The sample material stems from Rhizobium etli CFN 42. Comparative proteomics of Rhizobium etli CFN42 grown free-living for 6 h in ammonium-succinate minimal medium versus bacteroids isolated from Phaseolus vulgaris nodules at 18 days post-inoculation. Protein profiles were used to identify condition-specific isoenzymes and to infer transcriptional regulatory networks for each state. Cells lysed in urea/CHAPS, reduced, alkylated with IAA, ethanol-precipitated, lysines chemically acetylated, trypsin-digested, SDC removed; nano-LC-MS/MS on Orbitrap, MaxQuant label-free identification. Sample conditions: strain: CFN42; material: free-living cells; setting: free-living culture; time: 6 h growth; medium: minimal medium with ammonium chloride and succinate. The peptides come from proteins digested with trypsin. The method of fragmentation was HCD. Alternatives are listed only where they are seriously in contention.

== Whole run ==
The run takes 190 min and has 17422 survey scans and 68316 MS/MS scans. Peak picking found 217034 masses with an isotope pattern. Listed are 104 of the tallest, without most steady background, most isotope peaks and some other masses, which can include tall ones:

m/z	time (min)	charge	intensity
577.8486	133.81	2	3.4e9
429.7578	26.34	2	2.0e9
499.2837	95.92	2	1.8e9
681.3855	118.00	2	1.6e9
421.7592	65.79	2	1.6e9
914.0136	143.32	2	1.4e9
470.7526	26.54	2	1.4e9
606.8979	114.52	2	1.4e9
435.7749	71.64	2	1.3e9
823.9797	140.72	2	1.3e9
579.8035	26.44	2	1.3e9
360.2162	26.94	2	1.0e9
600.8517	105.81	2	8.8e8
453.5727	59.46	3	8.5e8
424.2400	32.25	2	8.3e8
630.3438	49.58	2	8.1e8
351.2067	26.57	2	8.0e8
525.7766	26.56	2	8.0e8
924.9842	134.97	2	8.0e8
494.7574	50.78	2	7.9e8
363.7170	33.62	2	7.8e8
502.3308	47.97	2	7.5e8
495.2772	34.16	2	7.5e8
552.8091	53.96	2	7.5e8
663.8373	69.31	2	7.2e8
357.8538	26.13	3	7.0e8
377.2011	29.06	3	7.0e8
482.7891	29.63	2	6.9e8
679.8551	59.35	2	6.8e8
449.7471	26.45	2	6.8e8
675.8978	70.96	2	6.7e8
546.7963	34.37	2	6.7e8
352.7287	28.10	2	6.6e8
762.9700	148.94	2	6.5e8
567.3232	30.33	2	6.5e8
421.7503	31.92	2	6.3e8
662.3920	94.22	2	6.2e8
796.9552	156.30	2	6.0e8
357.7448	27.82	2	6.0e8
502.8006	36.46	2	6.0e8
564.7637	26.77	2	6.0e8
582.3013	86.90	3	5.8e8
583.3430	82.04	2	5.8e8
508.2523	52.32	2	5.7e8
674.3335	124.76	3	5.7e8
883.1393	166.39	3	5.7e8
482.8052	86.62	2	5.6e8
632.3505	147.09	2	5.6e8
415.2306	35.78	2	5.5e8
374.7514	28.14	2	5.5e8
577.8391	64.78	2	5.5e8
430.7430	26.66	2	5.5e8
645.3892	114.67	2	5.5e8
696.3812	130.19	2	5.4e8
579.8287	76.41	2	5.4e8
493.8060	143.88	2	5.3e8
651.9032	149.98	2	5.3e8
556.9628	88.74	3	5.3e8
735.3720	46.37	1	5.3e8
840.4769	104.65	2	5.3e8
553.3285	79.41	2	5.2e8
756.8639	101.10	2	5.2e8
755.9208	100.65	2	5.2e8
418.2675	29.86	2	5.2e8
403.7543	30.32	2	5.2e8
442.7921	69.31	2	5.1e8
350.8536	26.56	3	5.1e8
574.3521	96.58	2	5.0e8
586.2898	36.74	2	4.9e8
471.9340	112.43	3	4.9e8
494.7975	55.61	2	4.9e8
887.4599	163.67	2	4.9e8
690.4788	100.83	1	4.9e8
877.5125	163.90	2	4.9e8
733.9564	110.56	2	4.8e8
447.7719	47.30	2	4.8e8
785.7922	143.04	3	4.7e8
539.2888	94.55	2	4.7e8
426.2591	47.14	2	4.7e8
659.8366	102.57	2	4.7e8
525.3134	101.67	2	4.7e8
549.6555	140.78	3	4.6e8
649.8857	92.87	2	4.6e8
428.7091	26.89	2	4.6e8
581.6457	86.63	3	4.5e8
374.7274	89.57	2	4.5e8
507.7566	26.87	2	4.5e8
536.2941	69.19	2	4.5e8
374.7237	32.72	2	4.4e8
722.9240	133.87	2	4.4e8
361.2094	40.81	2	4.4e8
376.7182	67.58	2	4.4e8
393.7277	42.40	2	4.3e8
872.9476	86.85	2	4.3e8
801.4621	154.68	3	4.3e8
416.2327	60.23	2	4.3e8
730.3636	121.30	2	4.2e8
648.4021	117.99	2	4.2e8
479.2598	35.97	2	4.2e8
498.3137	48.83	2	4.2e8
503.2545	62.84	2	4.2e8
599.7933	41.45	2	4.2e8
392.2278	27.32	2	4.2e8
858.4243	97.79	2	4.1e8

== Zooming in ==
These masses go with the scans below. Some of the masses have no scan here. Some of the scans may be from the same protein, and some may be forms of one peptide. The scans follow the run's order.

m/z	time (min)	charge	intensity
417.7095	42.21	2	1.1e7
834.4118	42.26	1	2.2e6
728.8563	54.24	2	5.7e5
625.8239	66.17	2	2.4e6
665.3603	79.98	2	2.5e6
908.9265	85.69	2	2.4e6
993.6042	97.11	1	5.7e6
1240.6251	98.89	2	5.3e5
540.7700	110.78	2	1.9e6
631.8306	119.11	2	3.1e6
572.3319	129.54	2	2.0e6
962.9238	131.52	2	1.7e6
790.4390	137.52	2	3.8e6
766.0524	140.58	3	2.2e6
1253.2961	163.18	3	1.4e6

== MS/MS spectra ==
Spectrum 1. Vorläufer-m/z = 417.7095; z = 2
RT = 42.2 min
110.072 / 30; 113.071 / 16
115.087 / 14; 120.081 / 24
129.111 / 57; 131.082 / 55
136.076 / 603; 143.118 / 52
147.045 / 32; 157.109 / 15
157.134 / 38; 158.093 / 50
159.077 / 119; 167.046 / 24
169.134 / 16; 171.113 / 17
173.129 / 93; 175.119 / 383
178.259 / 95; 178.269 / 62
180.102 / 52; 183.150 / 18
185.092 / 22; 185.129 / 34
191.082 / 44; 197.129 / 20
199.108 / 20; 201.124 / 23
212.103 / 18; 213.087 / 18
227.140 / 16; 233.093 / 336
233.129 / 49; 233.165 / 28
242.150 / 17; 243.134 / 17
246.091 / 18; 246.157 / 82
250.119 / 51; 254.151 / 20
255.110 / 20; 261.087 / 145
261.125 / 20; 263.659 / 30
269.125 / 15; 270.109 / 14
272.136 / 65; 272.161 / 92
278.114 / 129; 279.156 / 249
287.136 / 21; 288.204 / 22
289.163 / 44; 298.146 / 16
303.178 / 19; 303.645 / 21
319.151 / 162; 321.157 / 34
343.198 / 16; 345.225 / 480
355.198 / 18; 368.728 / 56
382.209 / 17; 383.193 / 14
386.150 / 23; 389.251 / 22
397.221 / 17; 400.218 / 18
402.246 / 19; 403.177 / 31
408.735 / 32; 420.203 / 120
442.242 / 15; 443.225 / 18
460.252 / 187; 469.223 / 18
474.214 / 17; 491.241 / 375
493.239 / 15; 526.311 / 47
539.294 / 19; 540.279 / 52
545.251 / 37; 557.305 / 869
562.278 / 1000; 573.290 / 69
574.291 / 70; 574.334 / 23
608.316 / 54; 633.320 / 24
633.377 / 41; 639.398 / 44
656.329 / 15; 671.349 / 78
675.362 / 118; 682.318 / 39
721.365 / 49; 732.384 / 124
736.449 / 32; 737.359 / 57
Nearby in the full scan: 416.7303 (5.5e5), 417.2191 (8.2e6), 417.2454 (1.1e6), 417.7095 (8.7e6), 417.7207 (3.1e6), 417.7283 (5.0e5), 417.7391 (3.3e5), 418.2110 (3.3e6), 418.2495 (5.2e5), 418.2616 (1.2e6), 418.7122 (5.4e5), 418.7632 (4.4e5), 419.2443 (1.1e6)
Best match: YNPDGLR [confident]
From: Probable gluconolactonase protein (Calcium-binding regucalcin-like) (RHE_CH00852, Q2KBX3)
Ion assignments: 136.08 Imm-Y | 143.12 GL-CO internal | 157.11 y1-H2O | 158.09 y1-NH3 | 171.11 GL internal | 175.12 y1 | 185.09 PD-CO internal | 212.10 NP internal | 213.09 PD internal | 250.12 a2 | 261.09 b2-NH3 | 270.11 PDG internal | 278.11 b2 | 279.16 y5²⁺ | 288.20 y2 | 345.23 y3 | 383.19 PDGL internal | 442.24 y4-H2O | 443.23 y4-NH3 | 460.25 y4 | 539.29 y5-H2O | 540.28 y5-NH3 | 557.31 y5 | 671.35 y6
Apparently also in the isolation window: TGIAAMNR, charge 2, m/z 417.22; its peaks: 159.08 b2 | 272.16 b3 | 289.16 y2 | 343.20 b4 | 420.20 y3 | 491.24 y4 | 562.28 y5 | 675.36 y6 | 732.38 y7

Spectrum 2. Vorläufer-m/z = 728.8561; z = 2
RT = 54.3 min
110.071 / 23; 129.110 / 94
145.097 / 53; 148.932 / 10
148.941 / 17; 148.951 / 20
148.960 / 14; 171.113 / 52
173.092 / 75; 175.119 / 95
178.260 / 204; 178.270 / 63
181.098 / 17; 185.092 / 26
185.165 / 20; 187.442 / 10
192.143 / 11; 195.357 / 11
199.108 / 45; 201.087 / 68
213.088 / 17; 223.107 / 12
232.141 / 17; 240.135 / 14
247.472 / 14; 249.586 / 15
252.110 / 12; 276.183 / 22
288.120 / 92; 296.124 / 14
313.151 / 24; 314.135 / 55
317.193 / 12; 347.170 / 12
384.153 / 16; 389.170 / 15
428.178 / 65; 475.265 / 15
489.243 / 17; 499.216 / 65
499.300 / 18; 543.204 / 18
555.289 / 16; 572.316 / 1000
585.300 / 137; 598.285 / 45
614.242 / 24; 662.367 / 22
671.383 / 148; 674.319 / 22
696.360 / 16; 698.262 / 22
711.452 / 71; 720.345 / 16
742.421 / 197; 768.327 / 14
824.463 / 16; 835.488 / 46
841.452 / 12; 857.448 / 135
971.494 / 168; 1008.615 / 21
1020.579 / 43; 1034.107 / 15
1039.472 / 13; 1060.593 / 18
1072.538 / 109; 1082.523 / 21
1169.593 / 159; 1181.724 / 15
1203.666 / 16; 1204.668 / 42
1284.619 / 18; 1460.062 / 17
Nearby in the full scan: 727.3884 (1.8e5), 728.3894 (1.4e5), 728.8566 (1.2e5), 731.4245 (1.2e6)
Best match: TADPTNDAVPGTAAR [confident]
From: Hypothetical conserved protein (RHE_CH03054, Q2K5R5)
Ion assignments: 145.10 a2 | 171.11 AV internal | 173.09 b2 | 175.12 y1 | 181.10 PT-H2O internal | 185.09 DP-CO internal | 199.11 PT internal | 213.09 DP internal | 288.12 b3 | 296.12 DPT-H2O internal | 313.15 PTN internal | 314.14 DPT internal | 317.19 y3 | 428.18 DPTN internal | 475.27 y5 | 499.22 PTNDA internal | 555.29 y6-NH3 | 572.32 y6 | 585.30 y12²⁺ | 598.29 PTNDAV internal | 671.38 y7 | 698.26 b7-NH3 | 720.35 precursor-NH3²⁺ | 742.42 y8 | 857.45 y9 | 971.49 y10 | 1039.47 b11 | 1072.54 y11 | 1169.59 y12 | 1284.62 y13

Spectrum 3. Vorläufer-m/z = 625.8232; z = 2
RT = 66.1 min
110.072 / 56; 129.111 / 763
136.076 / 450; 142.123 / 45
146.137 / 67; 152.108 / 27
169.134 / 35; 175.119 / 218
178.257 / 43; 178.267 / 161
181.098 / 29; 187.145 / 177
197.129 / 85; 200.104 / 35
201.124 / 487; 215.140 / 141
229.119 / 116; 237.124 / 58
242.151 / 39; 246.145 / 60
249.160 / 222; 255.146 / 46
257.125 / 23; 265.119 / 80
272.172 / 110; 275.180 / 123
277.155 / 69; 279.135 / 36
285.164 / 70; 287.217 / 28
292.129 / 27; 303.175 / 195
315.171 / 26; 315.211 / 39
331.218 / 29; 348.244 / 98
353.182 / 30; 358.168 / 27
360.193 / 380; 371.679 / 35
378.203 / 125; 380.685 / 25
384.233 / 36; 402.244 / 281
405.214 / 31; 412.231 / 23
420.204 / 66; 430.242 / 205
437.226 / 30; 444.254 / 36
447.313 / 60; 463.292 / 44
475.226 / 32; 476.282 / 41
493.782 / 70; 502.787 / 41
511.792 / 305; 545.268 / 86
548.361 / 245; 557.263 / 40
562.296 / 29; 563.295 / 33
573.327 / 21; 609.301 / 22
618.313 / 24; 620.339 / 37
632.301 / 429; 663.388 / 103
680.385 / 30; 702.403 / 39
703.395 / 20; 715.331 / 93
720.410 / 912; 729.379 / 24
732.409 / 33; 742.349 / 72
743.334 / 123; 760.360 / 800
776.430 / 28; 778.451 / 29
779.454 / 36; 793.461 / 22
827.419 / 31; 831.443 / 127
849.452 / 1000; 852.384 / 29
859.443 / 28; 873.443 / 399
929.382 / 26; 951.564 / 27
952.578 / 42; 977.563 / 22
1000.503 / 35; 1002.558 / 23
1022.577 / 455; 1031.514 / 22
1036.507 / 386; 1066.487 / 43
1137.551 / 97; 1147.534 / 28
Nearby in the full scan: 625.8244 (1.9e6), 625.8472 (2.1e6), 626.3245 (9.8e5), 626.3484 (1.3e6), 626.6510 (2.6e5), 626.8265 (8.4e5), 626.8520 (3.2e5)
Best match: LTYIQSDGTPR [confident]
From: Probable oligopeptide ABC transporter, substrate-binding protein (RHE_PF00351, Q2JYU5)
Ion assignments: 136.08 Imm-Y | 175.12 y1 | 187.15 a2 | 197.13 b2-H2O | 215.14 b2 | 255.15 y2-NH3 | 272.17 y2 | 360.19 b3-H2O | 371.68 y7-H2O²⁺ | 378.20 b3 | 380.69 y7²⁺ | 405.21 YIQ internal | 412.23 y4-H2O | 430.24 y4 | 437.23 y8²⁺ | 545.27 y5 | 632.30 y6 | 742.35 y7-H2O | 743.33 y7-NH3 | 760.36 y7 | 873.44 y8 | 1036.51 y9 | 1137.55 y10

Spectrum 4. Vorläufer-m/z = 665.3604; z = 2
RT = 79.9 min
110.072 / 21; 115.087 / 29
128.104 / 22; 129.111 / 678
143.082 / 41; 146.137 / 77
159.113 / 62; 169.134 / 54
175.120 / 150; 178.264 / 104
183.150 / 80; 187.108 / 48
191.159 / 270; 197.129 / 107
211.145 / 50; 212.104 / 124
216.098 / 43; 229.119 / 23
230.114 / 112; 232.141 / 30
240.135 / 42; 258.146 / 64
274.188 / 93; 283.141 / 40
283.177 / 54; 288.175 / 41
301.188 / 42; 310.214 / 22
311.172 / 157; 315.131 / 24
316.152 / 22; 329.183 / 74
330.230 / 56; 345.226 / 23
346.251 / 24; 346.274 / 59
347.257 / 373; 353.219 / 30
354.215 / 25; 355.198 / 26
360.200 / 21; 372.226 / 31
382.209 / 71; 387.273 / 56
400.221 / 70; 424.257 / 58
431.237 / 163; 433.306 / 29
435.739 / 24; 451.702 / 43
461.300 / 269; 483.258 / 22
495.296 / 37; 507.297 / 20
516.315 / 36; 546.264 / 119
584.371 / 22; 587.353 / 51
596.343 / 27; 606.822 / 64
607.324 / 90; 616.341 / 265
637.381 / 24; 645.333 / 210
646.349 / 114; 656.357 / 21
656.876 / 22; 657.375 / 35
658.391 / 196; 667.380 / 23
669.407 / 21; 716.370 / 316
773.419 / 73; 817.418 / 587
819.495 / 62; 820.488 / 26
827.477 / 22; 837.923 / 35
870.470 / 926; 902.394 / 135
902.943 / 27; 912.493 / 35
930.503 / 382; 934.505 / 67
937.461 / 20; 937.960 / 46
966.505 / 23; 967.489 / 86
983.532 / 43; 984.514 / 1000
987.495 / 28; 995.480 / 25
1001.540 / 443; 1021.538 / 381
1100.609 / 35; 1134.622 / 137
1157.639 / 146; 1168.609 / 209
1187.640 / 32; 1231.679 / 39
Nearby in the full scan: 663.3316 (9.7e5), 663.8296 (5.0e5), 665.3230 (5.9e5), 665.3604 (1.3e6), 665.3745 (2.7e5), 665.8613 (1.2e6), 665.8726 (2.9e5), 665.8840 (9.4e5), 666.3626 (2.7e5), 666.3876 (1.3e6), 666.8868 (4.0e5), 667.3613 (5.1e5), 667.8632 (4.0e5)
Best match: AASVALTAVDAQGR [confident]
From: Hypothetical conserved protein (RHE_CH03054, Q2K5R5)
Ion assignments: 115.09 a2 | 143.08 b2 | 175.12 y1 | 212.10 b3-H2O | 230.11 b3 | 232.14 y2 | 240.14 ASV-H2O internal | 258.15 ASV internal | 301.19 a4 | 311.17 b4-H2O | 315.13 DAQ internal | 329.18 b4 | 360.20 y3 | 372.23 a5 | 382.21 b5-H2O | 400.22 b5 | 431.24 y4 | 495.30 b6-H2O | 546.26 y5 | 596.34 b7-H2O | 645.33 y6 | 656.36 precursor-H2O²⁺ | 667.38 b8-H2O | 716.37 y7 | 817.42 y8 | 912.49 y9-H2O | 930.50 y9 | 983.53 y10-H2O | 984.51 y10-NH3 | 1001.54 y10 | 1100.61 y11 | 1187.64 y12

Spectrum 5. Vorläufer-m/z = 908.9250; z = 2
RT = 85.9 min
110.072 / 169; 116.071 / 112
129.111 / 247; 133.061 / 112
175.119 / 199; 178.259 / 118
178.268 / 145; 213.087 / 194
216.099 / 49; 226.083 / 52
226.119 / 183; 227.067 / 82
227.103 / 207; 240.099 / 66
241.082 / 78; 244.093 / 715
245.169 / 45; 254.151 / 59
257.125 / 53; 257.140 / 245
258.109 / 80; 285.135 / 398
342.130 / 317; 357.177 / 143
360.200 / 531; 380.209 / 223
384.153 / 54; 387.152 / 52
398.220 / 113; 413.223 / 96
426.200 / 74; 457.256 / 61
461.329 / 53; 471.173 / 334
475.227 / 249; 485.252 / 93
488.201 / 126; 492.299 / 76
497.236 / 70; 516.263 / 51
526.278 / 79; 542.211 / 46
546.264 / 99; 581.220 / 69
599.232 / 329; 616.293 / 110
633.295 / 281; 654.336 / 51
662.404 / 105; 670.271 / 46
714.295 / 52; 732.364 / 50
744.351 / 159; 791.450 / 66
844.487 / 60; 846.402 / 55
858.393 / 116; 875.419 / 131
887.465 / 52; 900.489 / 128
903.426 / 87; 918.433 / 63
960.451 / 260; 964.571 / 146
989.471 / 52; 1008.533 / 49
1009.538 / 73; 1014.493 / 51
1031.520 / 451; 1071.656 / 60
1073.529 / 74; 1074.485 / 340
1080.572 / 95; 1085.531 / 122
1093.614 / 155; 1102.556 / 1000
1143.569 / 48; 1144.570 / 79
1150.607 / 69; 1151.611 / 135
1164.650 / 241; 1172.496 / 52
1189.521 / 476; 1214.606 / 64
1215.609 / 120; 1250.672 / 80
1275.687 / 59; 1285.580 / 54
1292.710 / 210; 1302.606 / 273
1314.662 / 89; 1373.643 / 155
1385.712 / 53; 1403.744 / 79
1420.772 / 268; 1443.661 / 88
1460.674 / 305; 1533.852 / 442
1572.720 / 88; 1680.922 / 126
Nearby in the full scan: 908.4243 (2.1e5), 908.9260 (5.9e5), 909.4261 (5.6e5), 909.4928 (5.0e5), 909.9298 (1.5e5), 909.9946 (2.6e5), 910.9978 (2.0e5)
Best match: DQISALDNGGNVSAN[+0.9840]GQR [confident]
From: Hypothetical conserved protein (RHE_CH03054, Q2K5R5)
Ion assignments: 175.12 y1 | 216.10 a2 | 226.08 b2-H2O | 227.07 b2-NH3 | 244.09 b2 | 357.18 b3 | 360.20 y3 | 426.20 b4-H2O | 475.23 y4 | 497.24 b5-H2O | 546.26 y5 | 633.30 y6 | 732.36 y7 | 846.40 y8 | 903.43 y9 | 960.45 y10 | 1074.49 y11 | 1172.50 y12-NH3 | 1189.52 y12 | 1285.58 y13-NH3 | 1302.61 y13 | 1373.64 y14 | 1460.67 y15

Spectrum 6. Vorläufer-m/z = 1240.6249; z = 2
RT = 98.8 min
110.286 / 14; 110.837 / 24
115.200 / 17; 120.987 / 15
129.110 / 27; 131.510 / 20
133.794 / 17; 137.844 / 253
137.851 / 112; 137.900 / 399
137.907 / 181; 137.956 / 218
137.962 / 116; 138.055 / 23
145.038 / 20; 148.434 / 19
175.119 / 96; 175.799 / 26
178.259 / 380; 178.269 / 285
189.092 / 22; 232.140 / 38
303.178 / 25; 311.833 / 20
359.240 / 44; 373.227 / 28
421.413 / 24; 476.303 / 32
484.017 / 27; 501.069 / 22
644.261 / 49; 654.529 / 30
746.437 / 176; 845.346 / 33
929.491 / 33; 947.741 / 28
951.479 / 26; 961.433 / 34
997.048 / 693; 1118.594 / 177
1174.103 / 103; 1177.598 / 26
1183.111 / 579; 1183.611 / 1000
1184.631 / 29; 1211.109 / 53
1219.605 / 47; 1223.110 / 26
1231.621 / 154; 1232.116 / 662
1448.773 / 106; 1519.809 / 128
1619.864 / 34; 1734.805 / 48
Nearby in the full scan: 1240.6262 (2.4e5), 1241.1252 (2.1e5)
Best match: no reliable match

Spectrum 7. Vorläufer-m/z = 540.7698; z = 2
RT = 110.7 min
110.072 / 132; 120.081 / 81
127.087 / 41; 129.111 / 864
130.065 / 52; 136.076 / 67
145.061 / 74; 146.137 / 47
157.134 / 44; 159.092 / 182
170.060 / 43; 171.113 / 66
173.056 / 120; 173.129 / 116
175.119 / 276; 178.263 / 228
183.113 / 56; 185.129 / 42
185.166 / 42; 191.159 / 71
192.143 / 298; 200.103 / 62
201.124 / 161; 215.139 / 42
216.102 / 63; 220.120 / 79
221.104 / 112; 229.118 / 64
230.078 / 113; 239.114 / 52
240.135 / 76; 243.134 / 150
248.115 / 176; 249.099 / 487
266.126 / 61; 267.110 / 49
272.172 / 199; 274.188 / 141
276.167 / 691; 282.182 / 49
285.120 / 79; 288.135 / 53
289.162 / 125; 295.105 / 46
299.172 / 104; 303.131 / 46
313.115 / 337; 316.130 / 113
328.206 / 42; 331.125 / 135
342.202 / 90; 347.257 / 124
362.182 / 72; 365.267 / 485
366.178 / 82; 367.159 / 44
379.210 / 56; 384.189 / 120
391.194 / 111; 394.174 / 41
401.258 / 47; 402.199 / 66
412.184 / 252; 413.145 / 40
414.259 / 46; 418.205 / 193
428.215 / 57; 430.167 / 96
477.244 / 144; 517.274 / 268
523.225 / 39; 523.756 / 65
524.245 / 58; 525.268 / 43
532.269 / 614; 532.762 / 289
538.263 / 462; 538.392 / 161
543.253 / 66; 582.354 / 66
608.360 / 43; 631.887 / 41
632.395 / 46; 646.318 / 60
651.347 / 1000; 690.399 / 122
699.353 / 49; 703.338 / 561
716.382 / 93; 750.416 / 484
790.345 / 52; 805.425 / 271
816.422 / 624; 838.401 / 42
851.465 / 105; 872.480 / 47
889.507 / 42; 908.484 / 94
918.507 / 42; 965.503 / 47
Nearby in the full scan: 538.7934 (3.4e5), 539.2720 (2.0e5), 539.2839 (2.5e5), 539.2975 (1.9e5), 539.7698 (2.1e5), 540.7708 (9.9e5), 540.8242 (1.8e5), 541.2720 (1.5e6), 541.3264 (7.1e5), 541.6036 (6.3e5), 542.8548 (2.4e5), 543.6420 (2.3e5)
Best match: N[+0.9840]GGTVLFDTR [confident]
From: Hypothetical conserved protein (RHE_CH03054, Q2K5R5)
Ion assignments: 120.08 Imm-F | 145.06 a2 | 173.06 b2 | 175.12 y1 | 230.08 b3 | 276.17 y2 | 303.13 a4 | 313.12 b4-H2O | 331.13 b4 | 391.19 y3 | 412.18 b5-H2O | 525.27 b6-H2O | 538.26 y4 | 651.35 y5 | 750.42 y6 | 851.47 y7 | 908.48 y8 | 965.50 y9

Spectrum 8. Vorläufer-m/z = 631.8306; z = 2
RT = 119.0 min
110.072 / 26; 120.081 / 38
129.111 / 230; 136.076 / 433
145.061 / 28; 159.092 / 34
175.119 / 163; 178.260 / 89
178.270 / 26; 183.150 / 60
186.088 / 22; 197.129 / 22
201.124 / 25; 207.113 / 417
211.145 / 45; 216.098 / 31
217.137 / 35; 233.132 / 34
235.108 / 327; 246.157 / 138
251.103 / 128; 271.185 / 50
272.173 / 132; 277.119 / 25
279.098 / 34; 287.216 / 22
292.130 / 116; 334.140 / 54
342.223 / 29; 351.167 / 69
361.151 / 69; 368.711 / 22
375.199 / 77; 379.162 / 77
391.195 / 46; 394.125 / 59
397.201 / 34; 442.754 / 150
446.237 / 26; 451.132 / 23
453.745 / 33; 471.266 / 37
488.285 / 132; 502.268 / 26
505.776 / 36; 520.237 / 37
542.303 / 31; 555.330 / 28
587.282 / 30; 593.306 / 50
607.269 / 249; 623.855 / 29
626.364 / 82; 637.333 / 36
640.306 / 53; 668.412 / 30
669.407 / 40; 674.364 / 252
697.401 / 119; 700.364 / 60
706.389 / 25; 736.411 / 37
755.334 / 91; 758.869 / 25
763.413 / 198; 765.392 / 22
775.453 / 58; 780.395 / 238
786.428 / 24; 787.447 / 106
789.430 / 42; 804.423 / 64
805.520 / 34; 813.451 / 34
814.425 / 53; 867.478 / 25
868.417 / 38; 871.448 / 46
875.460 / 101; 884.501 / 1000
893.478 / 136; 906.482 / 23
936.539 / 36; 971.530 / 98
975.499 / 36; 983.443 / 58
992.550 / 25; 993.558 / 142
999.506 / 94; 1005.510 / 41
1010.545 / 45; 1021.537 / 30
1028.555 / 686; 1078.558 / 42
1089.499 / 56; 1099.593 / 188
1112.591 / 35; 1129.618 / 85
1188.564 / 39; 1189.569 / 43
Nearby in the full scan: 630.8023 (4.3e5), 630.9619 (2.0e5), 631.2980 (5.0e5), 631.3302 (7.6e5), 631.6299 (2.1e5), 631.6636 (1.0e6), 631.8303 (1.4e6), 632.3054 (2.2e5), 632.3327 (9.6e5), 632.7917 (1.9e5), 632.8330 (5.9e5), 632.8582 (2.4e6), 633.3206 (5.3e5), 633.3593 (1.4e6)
Best match: YAGSPLWIEAR [confident]
From: Hypothetical conserved protein (RHE_CH03054, Q2K5R5)
Ion assignments: 136.08 Imm-Y | 145.06 GS internal | 159.09 Imm-W | 175.12 y1 | 183.15 PL-CO internal | 207.11 a2 | 211.15 PL internal | 216.10 AGS internal | 235.11 b2 | 246.16 y2 | 292.13 b3 | 351.17 a4 | 361.15 b4-H2O | 375.20 y3 | 379.16 b4 | 442.75 y7²⁺ | 488.29 y4 | 505.78 y9-H2O²⁺ | 674.36 y5 | 787.45 y6 | 867.48 y7-NH3 | 884.50 y7 | 971.53 y8 | 1010.55 y9-H2O | 1028.56 y9 | 1099.59 y10

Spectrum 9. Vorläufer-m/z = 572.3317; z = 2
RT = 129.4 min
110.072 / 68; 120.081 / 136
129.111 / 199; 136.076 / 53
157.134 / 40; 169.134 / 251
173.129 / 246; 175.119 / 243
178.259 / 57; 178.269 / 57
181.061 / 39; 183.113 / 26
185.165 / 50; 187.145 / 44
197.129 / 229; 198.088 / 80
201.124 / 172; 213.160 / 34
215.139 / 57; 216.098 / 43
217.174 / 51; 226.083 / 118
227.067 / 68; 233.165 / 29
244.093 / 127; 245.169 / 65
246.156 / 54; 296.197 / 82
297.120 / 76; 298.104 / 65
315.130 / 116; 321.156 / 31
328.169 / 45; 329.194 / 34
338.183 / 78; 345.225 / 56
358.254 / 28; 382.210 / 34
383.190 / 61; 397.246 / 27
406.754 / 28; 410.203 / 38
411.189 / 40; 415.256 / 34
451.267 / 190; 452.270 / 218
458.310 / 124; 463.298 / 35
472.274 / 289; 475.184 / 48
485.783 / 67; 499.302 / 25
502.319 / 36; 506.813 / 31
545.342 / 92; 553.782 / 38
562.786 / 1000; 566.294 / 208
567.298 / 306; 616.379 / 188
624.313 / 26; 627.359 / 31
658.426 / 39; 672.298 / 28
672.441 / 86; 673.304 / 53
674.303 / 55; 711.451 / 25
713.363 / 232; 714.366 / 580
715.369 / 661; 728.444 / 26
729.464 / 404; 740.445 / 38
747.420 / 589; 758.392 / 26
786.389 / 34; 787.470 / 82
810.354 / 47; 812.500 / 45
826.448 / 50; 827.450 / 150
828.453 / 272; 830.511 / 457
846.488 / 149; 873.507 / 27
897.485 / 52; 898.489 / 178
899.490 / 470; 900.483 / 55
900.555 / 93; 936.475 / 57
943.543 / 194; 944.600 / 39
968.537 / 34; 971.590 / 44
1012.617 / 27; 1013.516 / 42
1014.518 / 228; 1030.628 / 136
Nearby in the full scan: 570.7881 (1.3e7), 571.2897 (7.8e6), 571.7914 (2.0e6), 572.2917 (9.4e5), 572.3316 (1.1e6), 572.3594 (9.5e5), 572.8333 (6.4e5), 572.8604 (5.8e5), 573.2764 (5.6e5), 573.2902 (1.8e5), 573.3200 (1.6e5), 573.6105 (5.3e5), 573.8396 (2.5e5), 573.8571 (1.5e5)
Best match: SLPVMASVLAR [confident]
From: Probable gluconolactonase protein (Calcium-binding regucalcin-like) (RHE_CH00852, Q2KBX3)
Ion assignments: 173.13 a2 | 175.12 y1 | 183.11 b2-H2O | 201.12 b2 | 246.16 y2 | 328.17 PVM internal | 397.25 b4 | 458.31 y4 | 472.27 y9²⁺ | 545.34 y5 | 616.38 y6 | 747.42 y7 | 846.49 y8 | 943.54 y9

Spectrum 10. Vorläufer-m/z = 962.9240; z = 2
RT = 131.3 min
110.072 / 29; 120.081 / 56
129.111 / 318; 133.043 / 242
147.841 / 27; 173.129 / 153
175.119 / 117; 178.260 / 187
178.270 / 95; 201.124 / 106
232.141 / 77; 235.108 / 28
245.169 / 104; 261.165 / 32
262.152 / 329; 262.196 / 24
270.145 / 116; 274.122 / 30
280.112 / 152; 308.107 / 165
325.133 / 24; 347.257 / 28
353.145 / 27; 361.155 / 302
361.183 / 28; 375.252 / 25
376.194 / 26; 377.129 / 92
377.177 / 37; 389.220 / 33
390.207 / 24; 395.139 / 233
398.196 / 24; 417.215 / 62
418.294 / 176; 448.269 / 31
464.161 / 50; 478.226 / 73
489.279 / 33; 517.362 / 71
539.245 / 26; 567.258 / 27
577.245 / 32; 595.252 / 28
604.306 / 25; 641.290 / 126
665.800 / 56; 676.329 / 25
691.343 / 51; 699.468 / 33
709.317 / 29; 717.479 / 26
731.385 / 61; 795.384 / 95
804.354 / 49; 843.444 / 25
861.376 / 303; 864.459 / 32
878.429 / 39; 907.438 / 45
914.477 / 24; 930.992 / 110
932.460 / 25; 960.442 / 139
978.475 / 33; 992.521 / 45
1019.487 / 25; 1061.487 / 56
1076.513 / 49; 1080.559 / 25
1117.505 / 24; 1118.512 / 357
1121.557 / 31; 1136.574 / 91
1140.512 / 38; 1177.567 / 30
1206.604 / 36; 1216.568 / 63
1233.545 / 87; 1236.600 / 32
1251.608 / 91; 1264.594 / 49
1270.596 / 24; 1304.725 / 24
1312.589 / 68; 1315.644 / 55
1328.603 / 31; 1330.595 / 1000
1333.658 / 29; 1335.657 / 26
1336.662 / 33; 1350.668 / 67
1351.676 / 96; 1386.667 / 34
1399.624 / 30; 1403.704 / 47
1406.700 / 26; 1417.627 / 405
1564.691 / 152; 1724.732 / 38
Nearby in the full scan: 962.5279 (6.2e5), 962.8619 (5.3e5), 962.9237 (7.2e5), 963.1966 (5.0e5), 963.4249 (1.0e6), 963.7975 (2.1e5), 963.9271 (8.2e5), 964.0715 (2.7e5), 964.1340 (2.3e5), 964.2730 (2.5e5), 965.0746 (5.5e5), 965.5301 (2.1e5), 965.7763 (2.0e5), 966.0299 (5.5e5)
Best match: SIC[+57.0215]FSPDGTVGYYTDSR [confident]
From: Probable gluconolactonase protein (Calcium-binding regucalcin-like) (RHE_CH00852, Q2KBX3)
Ion assignments: 120.08 Imm-F | 133.04 Imm-C(cam) | 173.13 a2 | 175.12 y1 | 201.12 b2 | 235.11 FS internal | 262.15 y2 | 274.12 IC[+57.0215] internal | 280.11 C[+57.0215]F-CO internal | 308.11 C[+57.0215]F internal | 361.16 b3 | 377.13 C[+57.0215]FS-H2O internal | 377.18 y3 | 395.14 C[+57.0215]FS internal | 478.23 y4 | 567.26 a5 | 577.25 b5-H2O | 595.25 b5 | 641.29 y5 | 665.80 y12²⁺ | 709.32 y13²⁺ | 804.35 y6 | 861.38 y7 | 960.44 y8 | 1061.49 y9 | 1118.51 y10 | 1233.55 y11 | 1312.59 y12-H2O | 1330.60 y12 | 1399.62 y13-H2O | 1417.63 y13 | 1564.69 y14 | 1724.73 y15

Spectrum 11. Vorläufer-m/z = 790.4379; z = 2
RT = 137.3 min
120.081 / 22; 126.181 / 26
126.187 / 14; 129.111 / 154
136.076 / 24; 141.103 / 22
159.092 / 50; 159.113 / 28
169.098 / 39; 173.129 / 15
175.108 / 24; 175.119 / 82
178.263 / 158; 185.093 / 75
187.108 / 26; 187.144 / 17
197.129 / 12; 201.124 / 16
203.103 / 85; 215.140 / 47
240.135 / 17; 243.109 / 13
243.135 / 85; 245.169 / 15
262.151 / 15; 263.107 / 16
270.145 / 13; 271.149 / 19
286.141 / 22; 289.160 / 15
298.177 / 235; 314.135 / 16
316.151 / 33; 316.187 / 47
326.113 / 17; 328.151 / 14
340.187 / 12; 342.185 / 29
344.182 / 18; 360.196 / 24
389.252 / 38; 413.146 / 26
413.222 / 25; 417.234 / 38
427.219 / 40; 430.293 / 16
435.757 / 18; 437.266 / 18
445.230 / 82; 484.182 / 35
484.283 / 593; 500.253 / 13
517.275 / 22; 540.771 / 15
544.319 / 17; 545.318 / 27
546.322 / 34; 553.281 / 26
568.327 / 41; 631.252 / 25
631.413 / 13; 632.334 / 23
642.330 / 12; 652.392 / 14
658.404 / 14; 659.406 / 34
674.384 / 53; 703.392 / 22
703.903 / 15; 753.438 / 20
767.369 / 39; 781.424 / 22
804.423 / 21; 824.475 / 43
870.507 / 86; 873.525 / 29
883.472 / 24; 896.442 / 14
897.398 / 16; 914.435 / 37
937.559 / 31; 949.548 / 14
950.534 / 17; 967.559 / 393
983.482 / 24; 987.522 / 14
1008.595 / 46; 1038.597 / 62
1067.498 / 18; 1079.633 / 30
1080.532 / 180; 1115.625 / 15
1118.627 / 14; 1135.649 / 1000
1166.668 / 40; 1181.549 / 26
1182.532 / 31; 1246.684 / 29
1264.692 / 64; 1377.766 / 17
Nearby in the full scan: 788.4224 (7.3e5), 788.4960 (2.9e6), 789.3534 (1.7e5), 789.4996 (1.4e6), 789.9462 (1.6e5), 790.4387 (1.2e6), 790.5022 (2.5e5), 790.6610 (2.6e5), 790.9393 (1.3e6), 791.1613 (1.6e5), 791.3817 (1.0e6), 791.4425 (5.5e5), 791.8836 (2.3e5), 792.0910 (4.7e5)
Best match: TTLEPAPPVGLDLTR [confident]
From: Hypothetical conserved protein (RHE_CH03054, Q2K5R5)
Ion assignments: 141.10 PA-CO internal | 169.10 PA internal | 175.11 a2 | 175.12 y1 | 185.09 b2-H2O | 187.14 TL-CO internal | 197.13 PV internal | 203.10 b2 | 215.14 TL internal | 243.14 LE internal | 286.14 GLD internal | 298.18 b3-H2O | 316.19 b3 | 340.19 LEP internal | 344.18 TLE internal | 389.25 y3 | 417.23 a4 | 427.22 b4-H2O | 435.76 y8²⁺ | 445.23 b4 | 484.28 y9²⁺ | 568.33 y11²⁺ | 674.38 y6 | 870.51 y8 | 949.55 y9-H2O | 950.53 y9-NH3 | 967.56 y9 | 1038.60 y10 | 1118.63 y11-NH3 | 1135.65 y11 | 1246.68 y12-H2O | 1264.69 y12 | 1377.77 y13

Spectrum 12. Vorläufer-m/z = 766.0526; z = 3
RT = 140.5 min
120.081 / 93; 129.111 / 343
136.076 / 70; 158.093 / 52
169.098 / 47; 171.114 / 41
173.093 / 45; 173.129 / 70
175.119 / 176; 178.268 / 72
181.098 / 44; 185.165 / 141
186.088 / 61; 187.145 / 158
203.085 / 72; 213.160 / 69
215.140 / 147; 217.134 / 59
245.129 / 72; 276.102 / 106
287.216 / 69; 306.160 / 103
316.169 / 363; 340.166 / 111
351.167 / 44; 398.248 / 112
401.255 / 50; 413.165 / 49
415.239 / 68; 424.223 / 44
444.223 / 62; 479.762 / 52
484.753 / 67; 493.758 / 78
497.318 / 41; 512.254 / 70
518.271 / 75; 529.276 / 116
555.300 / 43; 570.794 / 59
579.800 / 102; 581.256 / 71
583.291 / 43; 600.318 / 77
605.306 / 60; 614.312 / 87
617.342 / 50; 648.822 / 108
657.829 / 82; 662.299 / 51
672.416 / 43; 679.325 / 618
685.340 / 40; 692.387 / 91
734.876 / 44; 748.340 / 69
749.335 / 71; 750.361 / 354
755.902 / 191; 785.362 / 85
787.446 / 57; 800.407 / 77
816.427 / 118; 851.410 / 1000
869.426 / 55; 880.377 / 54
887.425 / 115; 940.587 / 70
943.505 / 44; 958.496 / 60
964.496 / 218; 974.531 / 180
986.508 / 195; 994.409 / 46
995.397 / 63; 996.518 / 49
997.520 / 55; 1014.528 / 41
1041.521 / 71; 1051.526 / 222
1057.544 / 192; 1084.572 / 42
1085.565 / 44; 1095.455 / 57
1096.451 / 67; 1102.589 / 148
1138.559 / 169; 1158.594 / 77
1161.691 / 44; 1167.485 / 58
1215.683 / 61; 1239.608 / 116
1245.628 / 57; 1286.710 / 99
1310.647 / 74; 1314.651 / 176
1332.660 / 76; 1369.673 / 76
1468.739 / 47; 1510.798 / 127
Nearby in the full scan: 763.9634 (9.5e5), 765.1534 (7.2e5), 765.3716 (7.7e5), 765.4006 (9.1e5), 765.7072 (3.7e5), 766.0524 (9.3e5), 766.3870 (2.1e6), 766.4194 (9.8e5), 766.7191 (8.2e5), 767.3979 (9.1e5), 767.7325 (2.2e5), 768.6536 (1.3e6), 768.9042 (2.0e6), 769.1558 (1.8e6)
Best match: VDFRPGQSVATSSITAPFEMR [confident]
From: Hypothetical conserved protein (RHE_CH03054, Q2K5R5)
Ion assignments: 120.08 Imm-F | 158.09 y1-NH3 | 169.10 AP internal | 171.11 VA internal | 173.09 AT internal | 175.12 y1 | 186.09 GQ internal | 187.15 IT-CO internal | 215.14 IT internal | 217.13 PF-CO internal | 245.13 PF internal | 306.16 y2 | 316.17 APF internal | 340.17 y5²⁺ | 444.22 b8²⁺ | 484.75 b9-H2O²⁺ | 493.76 b9²⁺ | 518.27 b4 | 529.28 b10²⁺ | 570.79 b11-H2O²⁺ | 579.80 b11²⁺ | 614.31 b12-H2O²⁺ | 657.83 b13-H2O²⁺ | 662.30 y5-NH3 | 679.33 y5 | 750.36 y6 | 800.41 b7 | 851.41 y7 | 869.43 b8-H2O | 964.50 y8 | 986.51 b9 | 1041.52 y19²⁺ | 1051.53 y9 | 1057.54 b10 | 1138.56 y10 | 1158.59 b11 | 1239.61 y11 | 1245.63 b12 | 1310.65 y12 | 1314.65 b13-H2O | 1332.66 b13

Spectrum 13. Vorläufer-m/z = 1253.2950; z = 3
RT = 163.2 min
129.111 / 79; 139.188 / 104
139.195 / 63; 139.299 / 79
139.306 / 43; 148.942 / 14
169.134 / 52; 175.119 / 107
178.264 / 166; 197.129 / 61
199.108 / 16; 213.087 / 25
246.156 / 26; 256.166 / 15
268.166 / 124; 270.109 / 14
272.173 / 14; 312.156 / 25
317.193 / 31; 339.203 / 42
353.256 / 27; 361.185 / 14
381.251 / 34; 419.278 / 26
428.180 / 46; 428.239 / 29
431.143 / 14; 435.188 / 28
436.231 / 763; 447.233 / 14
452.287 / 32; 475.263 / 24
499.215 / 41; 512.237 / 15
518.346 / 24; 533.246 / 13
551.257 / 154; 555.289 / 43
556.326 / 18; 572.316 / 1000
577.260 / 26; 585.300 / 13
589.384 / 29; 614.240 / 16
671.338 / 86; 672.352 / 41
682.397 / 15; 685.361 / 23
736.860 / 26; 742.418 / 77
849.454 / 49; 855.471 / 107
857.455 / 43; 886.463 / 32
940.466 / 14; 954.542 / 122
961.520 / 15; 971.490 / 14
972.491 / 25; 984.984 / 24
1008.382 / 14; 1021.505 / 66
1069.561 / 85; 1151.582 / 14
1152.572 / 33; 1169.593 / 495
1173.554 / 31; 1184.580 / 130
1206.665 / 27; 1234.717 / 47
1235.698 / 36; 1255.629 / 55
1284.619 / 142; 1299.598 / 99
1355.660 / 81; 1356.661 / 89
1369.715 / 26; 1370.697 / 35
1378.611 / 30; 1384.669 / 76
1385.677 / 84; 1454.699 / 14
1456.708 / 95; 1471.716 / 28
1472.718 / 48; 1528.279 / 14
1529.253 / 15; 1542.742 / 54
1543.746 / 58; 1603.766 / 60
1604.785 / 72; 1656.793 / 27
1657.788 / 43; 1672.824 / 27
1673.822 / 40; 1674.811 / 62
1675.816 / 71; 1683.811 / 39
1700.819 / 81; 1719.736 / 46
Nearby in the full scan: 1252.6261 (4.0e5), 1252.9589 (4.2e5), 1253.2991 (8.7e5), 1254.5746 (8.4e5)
Best match: RVQTADALVDDAESAGTPVAIAFTADPTNDAVPGTAAR selected as M+3 [confident]
From: Hypothetical conserved protein (RHE_CH03054, Q2K5R5)
Ion assignments: 169.13 PV-CO internal | 175.12 y1 | 197.13 PV internal | 199.11 TP internal | 213.09 DP internal | 246.16 y2 | 256.17 AIA internal | 268.17 PVA internal | 317.19 y3 | 381.25 PVAI internal | 428.18 DPTN internal | 428.24 b8²⁺ | 431.14 DDAE internal | 435.19 FTAD internal | 452.29 PVAIA internal | 475.26 y5 | 499.22 PTNDA internal | 555.29 y6-NH3 | 556.33 b5 | 572.32 y6 | 585.30 y12²⁺ | 742.42 y8 | 855.47 b8 | 857.46 y9 | 940.47 b19-NH3²⁺ | 954.54 b9 | 971.49 y10 | 972.49 y10 13C | 1069.56 b10 | 1151.58 y12-H2O | 1152.57 y12-NH3 | 1169.59 y12 | 1184.58 b11 | 1255.63 b12 | 1284.62 y13 | 1355.66 y14 | 1356.66 y14 13C | 1384.67 b13 | 1385.68 b13 13C | 1456.71 y15 | 1471.72 b14 | 1472.72 b14 13C | 1542.74 b15 | 1543.75 b15 13C | 1603.77 y16 | 1656.79 y17-H2O | 1657.79 y17-NH3 | 1672.82 a17 | 1673.82 a17 13C | 1674.81 y17 | 1675.82 y17 13C | 1700.82 b17

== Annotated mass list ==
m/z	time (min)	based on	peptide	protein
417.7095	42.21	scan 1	YNPDGLR	Probable gluconolactonase protein (Calcium-binding regucalcin-like) (Q2KBX3)
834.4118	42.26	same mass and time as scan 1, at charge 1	YNPDGLR	Probable gluconolactonase protein (Calcium-binding regucalcin-like) (Q2KBX3)
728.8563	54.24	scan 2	TADPTNDAVPGTAAR	Hypothetical conserved protein (Q2K5R5)
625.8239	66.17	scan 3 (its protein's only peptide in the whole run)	LTYIQSDGTPR	Probable oligopeptide ABC transporter, substrate-binding protein (Q2JYU5) (rests on one peptide)
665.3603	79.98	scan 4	AASVALTAVDAQGR	Hypothetical conserved protein (Q2K5R5)
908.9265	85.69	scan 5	DQISALDNGGNVSAN[+0.9840]GQR	Hypothetical conserved protein (Q2K5R5)
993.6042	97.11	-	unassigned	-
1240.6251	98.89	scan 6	unassigned	-
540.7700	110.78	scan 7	N[+0.9840]GGTVLFDTR	Hypothetical conserved protein (Q2K5R5)
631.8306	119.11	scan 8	YAGSPLWIEAR	Hypothetical conserved protein (Q2K5R5)
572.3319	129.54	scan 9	SLPVMASVLAR	Probable gluconolactonase protein (Calcium-binding regucalcin-like) (Q2KBX3)
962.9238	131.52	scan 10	SIC[+57.0215]FSPDGTVGYYTDSR	Probable gluconolactonase protein (Calcium-binding regucalcin-like) (Q2KBX3)
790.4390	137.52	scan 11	TTLEPAPPVGLDLTR	Hypothetical conserved protein (Q2K5R5)
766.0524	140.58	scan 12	VDFRPGQSVATSSITAPFEMR	Hypothetical conserved protein (Q2K5R5)
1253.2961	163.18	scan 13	RVQTADALVDDAESAGTPVAIAFTADPTNDAVPGTAAR selected as M+3	Hypothetical conserved protein (Q2K5R5)

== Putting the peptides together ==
- Scans 1, 9 and 10: 3 peptides of Probable gluconolactonase protein (Calcium-binding regucalcin-like) (RHE_CH00852, Q2KBX3). These scans cover residues 56-66, 152-168 and 225-231 of its 295 residues.
- Scans 2, 4, 5, 7, 8, 11, 12 and 13: 8 peptides of Hypothetical conserved protein (RHE_CH03054, Q2K5R5). These scans cover residues 112-149, 247-260, 267-287, 730-744, 778-805 and 841-851 of its 937 residues.